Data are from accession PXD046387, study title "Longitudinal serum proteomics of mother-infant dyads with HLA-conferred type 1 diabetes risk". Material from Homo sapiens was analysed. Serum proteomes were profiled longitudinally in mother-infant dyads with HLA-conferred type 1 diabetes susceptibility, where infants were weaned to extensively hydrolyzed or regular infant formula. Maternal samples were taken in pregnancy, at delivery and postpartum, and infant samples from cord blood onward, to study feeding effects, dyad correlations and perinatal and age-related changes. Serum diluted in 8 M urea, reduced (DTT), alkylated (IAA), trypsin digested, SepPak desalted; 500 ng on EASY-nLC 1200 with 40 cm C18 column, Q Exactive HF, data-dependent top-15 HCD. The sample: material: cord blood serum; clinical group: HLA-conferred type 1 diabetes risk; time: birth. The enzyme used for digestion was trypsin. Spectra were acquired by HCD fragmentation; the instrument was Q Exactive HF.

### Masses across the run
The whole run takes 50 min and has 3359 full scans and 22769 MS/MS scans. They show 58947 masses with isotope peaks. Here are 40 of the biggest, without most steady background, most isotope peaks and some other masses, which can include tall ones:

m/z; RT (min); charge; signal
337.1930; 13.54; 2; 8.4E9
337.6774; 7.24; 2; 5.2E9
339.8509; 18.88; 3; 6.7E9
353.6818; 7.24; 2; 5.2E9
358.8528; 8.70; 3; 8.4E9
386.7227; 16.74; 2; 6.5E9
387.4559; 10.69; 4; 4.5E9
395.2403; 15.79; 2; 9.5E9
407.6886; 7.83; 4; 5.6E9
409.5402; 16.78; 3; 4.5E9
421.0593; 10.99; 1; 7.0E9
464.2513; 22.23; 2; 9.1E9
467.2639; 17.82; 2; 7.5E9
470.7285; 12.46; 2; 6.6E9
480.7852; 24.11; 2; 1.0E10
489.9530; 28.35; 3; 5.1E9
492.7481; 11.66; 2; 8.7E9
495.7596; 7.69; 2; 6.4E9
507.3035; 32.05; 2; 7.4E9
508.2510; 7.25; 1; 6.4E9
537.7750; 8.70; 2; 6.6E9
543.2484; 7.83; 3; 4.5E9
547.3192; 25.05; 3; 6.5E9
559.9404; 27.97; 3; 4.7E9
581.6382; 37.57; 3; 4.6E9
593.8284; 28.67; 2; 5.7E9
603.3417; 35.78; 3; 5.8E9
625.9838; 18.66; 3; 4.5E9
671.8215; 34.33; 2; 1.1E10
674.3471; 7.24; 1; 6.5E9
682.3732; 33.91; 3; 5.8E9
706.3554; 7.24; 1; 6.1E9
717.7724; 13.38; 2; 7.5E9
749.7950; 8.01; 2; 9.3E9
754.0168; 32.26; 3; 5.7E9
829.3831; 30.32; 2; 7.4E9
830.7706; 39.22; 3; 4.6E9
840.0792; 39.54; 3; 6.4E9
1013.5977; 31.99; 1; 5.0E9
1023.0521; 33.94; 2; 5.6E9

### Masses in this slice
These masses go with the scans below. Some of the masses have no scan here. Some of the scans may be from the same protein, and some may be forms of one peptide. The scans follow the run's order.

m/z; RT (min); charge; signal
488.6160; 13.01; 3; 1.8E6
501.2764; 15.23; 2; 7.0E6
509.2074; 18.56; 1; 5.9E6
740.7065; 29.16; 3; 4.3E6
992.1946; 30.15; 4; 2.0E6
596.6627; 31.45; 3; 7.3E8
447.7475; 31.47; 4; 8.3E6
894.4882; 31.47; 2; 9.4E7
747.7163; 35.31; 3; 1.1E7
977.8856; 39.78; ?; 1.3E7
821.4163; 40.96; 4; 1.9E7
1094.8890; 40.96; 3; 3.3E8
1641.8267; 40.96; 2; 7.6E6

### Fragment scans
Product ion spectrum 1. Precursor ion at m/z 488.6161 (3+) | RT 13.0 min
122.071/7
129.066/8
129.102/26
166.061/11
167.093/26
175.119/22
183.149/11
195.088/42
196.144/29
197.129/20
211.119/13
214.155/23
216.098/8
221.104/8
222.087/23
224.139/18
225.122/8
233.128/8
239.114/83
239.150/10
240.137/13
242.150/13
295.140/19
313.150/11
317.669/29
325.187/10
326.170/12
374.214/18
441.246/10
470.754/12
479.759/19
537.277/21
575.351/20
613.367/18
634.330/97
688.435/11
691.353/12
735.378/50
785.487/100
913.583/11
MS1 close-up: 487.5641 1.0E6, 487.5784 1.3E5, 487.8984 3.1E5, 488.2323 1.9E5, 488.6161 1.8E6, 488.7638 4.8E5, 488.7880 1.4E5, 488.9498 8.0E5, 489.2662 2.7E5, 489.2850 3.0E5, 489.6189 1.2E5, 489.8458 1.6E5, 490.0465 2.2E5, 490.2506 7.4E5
Possible identities:
  THPSQKPLSITVR 0.99
Source protein: Complement C3 (C3, P01024)
Explained peaks: y1 at 175.119, a2 at 211.119, b2-H2O at 221.104, b2 at 239.114, internal PSQ-H2O at 295.140, internal PSQ at 313.150, internal PSQK at 441.246, b9-H2O++ at 479.759, y5 at 575.351, y11++ at 613.367, y6 at 688.435, y7 at 785.487, y8 at 913.583

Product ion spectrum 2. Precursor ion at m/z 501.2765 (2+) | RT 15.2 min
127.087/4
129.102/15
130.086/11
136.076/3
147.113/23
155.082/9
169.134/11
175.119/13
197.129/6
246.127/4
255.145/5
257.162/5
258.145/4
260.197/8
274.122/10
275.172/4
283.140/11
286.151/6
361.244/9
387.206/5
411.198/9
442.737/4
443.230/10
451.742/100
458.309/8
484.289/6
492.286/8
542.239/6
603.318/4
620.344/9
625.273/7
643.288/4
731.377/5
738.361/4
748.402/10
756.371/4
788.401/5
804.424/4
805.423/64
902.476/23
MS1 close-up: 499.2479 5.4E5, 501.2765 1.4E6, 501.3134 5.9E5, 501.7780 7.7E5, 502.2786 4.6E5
Possible identities:
  VPGQQMTLK 0.99
Source protein: Complement C3 (C3, P01024)
Explained peaks: internal PG-CO at 127.087, y1-H2O at 129.102, y1-NH3 at 130.086, y1 at 147.113, internal PG at 155.082, a2 at 169.134, b2 at 197.129, y2 at 260.197, internal PGQ at 283.140, y3 at 361.244, internal PGQQ at 411.198, y8-H2O++ at 442.737, y8-NH3++ at 443.230, y8++ at 451.742, y4 at 492.286, internal PGQQM at 542.239, y5-NH3 at 603.318, y5 at 620.344, internal PGQQMT at 643.288, y6-NH3 at 731.377, y6 at 748.402, y7-NH3 at 788.401, y7 at 805.423, y8 at 902.476

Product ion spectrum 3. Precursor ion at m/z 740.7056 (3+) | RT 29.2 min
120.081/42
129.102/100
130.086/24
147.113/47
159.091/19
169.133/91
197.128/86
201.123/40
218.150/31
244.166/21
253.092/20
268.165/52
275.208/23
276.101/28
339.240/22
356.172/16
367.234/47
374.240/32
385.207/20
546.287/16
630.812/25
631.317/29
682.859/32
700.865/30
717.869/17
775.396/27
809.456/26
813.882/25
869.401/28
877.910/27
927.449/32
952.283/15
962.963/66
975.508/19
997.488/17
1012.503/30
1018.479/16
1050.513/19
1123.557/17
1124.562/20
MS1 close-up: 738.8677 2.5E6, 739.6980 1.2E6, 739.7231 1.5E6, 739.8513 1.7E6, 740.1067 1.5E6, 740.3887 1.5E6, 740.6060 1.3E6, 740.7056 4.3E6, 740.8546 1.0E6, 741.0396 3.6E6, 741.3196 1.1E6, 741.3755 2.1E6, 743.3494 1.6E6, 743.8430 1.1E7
Possible identities:
  VPVAVQGEDTVQSLTQGDGVAK + a sodium ion in place of a proton (+21.982 Da) (site open) 0.90
Source protein: Complement C3 (C3, P01024)
Explained peaks: y1-H2O at 129.102, y1-NH3 at 130.086, y1 at 147.113, a2 at 169.133, b2 at 197.128, y2-NH3 at 201.123, y2 at 218.150, internal PVA at 268.165, a4 at 339.240, b4 at 367.234, y4 at 374.240, y6 at 546.287, y8 at 775.396, y16++ at 813.882, y17-NH3++ at 869.401, y17++ at 877.910, y18++ at 927.449, y19++ at 962.963, y10 at 975.508, y20++ at 1012.503, b10 at 1018.479

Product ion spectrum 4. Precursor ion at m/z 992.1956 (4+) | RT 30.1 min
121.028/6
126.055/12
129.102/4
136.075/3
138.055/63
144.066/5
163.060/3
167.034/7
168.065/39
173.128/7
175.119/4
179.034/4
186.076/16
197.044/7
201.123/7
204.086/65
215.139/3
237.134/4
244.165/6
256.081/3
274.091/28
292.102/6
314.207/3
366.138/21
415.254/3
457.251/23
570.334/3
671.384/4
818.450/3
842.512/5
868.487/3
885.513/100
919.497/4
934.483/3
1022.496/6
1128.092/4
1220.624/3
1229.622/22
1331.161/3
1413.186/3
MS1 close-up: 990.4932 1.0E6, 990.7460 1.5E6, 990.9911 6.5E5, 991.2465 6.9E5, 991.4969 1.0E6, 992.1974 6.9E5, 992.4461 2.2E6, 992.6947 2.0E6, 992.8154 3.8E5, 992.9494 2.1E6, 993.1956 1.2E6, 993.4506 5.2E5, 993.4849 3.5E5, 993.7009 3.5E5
Possible identities:
  TVLTPATNHMGN(HexNAc3Hex5NeuAc1)VTFTIPANR 0.90
Source protein: Complement C3 (C3, P01024)
Explained peaks: oxonium HexNAc fragment at 138.055, oxonium HexNAc fragment at 144.066, oxonium HexNAc-2H2O at 168.065, a2 at 173.128, y1 at 175.119, oxonium HexNAc-H2O at 186.076, b2 at 201.123, oxonium HexNAc at 204.086, internal LT at 215.139, oxonium NeuAc-H2O at 274.091, oxonium NeuAc at 292.102, b3 at 314.207, oxonium HexHexNAc at 366.138, b4 at 415.254, y4 at 457.251, y5 at 570.334, y6 at 671.384, y7 at 818.450, y8 at 919.497, Y0++ at 1128.092, Y1++ at 1229.622, Y2++ at 1331.161

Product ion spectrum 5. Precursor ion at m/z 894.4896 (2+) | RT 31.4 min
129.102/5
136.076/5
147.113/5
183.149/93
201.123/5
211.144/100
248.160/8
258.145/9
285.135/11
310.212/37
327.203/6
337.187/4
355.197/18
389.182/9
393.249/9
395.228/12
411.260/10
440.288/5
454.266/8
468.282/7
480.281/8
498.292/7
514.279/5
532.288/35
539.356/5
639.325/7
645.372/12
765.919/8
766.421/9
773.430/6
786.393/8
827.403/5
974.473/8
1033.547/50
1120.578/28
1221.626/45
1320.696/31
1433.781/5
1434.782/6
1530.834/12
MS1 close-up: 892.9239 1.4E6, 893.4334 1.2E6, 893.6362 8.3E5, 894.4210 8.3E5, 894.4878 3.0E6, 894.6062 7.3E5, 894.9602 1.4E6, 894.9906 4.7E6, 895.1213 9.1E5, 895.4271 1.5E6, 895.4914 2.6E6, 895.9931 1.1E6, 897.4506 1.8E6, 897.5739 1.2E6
Possible identities:
  SGIPIVTSPYQIHFTK 0.99
Source protein: Complement C3 (C3, P01024)
Explained peaks: y1-H2O at 129.102, Y immonium at 136.076, y1 at 147.113, internal IP-CO at 183.149, internal VT at 201.123, internal IP at 211.144, y2 at 248.160, b3 at 258.145, internal HF at 285.135, internal PIV at 310.212, a4 at 327.203, b4-H2O at 337.187, b4 at 355.197, internal PYQ at 389.182, y3 at 395.228, internal PIVT at 411.260, a5 at 440.288, b5 at 468.282, internal PIVTS at 498.292, y4-H2O at 514.279, y4 at 532.288, internal PYQIH at 639.325, y5 at 645.372, y13++ at 765.919, y13++ isotope at 766.421, y6 at 773.430, internal PYQIHF at 786.393, y8 at 1033.547, y9 at 1120.578, y10 at 1221.626, y11 at 1320.696, y12 at 1433.781, y12 isotope at 1434.782, y13 at 1530.834

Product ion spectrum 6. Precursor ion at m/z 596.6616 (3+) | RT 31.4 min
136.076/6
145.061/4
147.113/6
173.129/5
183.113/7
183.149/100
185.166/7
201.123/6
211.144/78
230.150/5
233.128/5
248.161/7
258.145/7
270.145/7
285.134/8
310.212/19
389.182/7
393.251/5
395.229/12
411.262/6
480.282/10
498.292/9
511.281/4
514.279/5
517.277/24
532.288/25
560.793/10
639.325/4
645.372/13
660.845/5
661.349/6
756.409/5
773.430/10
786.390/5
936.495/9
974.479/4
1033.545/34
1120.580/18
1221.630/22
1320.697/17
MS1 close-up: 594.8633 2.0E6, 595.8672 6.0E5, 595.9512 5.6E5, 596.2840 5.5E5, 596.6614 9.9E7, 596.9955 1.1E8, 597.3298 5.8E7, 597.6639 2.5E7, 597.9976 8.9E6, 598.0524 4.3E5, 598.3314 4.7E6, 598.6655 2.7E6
The same neutral mass as scan 5, at another charge and at about the same time. Shared peaks include that scan's y3, y4, y5, y6, y8, y9, y10 and y11.
Possible identities:
  SGIPIVTSPYQIHFTK 0.99
Source protein: Complement C3 (C3, P01024)
Explained peaks: Y immonium at 136.076, b2 at 145.061, y1 at 147.113, internal VT-CO at 173.129, internal VT-H2O at 183.113, internal IP-CO at 183.149, internal VT at 201.123, internal IP at 211.144, a3 at 230.150, y2 at 248.161, b3 at 258.145, internal HF at 285.134, internal PIV at 310.212, internal PYQ at 389.182, y3 at 395.229, internal PIVT at 411.262, internal PIVTS at 498.292, y4-H2O at 514.279, y8++ at 517.277, y4 at 532.288, y9++ at 560.793, internal PYQIH at 639.325, y5 at 645.372, y11++ at 660.845, y11++ isotope at 661.349, y6-NH3 at 756.409, y6 at 773.430, internal PYQIHF at 786.390, y7 at 936.495, y8 at 1033.545, y9 at 1120.580, y10 at 1221.630, y11 at 1320.697

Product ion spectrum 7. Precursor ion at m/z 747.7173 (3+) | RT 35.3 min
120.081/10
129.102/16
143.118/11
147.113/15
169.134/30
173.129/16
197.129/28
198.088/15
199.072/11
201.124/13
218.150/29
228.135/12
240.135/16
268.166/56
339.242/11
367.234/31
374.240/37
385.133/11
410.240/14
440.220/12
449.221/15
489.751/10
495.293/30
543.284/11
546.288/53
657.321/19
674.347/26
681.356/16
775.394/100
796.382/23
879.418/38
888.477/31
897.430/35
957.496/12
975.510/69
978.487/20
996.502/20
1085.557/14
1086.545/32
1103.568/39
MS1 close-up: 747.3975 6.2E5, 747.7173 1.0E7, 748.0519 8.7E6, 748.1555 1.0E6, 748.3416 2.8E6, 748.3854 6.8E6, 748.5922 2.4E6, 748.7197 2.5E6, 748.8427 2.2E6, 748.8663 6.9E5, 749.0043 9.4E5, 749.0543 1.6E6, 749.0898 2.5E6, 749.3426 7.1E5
Possible identities: none found

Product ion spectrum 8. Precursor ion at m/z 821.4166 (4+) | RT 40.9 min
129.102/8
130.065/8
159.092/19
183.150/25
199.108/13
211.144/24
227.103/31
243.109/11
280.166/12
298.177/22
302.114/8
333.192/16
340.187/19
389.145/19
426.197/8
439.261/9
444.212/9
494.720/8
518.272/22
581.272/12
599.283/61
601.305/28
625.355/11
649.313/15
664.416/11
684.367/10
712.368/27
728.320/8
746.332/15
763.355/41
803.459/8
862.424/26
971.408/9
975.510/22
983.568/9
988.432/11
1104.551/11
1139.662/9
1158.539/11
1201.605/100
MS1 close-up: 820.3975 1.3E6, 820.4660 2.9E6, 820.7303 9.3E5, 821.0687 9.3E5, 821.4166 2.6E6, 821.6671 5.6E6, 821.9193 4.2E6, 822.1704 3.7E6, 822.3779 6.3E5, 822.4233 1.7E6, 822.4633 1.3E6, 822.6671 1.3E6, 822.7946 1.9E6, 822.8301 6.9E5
Possible identities:
  QDSLSSQNQLGVLPLSWDIPELVNMGQWK 0.90
Source protein: Complement C3 (C3, P01024)
Explained peaks: y1-H2O at 129.102, W immonium at 159.092, internal LP-CO at 183.150, internal PE-CO at 199.108, internal LP at 211.144, internal PE at 227.103, internal QN at 243.109, internal PLS-H2O at 280.166, internal PLS at 298.177, internal WD at 302.114, y2 at 333.192, internal IPE at 340.187, internal SWD at 389.145, b4-H2O at 426.197, b4 at 444.212, y4 at 518.272, internal PLSWD at 599.283, y10++ at 601.305, y5 at 649.313, internal PLSWDI at 712.368, b7-H2O at 728.320, b7 at 746.332, y6 at 763.355, y7 at 862.424, b9-NH3 at 971.408, y8 at 975.510, b9 at 988.432, y9 at 1104.551, b11 at 1158.539, y10 at 1201.605

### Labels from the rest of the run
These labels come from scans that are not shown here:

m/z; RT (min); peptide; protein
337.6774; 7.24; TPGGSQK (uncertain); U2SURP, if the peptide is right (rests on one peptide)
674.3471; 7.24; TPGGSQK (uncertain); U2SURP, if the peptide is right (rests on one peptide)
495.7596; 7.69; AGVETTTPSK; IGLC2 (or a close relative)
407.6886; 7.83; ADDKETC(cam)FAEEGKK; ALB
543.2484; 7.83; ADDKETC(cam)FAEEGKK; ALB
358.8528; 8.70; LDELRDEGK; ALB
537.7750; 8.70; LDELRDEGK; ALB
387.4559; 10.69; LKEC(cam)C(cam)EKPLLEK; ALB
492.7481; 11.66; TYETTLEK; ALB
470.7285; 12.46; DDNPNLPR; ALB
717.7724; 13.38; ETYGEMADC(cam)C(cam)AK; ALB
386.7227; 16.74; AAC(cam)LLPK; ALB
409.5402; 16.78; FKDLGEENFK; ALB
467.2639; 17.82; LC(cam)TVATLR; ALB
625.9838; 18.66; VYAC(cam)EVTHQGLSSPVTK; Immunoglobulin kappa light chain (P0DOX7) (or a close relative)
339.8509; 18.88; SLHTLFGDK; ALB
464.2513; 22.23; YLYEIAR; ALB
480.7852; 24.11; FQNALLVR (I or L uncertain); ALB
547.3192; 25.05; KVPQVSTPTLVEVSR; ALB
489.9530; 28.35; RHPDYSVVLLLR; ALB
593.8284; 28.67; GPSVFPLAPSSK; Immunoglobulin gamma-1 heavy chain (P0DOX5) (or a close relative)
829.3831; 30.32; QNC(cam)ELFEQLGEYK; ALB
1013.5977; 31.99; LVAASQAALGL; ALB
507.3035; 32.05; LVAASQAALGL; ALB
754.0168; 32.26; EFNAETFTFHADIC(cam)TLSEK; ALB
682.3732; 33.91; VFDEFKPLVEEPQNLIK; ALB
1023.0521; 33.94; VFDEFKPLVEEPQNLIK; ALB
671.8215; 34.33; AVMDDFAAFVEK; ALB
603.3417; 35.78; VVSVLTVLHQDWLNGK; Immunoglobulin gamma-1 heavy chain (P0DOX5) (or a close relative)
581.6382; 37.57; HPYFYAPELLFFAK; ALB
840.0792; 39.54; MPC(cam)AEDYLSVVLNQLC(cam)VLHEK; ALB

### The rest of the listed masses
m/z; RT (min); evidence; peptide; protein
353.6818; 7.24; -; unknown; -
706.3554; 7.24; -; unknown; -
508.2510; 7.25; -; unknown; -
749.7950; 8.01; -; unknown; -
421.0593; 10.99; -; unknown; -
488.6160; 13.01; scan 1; THPSQKPLSITVR; C3
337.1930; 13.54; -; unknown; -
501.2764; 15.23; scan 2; VPGQQMTLK; C3
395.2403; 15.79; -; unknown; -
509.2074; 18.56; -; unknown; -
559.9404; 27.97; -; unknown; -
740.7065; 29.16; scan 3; VPVAVQGEDTVQSLTQGDGVAK and a sodium ion in place of a proton (+21.982 Da), position not fixed by the fragments; C3
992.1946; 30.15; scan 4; TVLTPATNHMGN(HexNAc3Hex5NeuAc1)VTFTIPANR; C3
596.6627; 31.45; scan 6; SGIPIVTSPYQIHFTK; C3
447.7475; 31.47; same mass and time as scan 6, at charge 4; SGIPIVTSPYQIHFTK; C3
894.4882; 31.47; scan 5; SGIPIVTSPYQIHFTK; C3
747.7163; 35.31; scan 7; unknown; -
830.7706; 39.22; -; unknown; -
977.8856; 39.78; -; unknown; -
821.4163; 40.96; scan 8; QDSLSSQNQLGVLPLSWDIPELVNMGQWK; C3
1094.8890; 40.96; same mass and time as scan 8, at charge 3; QDSLSSQNQLGVLPLSWDIPELVNMGQWK; C3
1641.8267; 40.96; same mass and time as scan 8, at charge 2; QDSLSSQNQLGVLPLSWDIPELVNMGQWK; C3

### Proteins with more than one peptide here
- Scans 1, 2, 3, 4, 5, 6 and 8: 6 peptides of Complement C3 (C3, P01024). These scans cover residues 74-94, 177-205, 344-359, 387-408, 413-425 and 576-584 of its 1663 residues.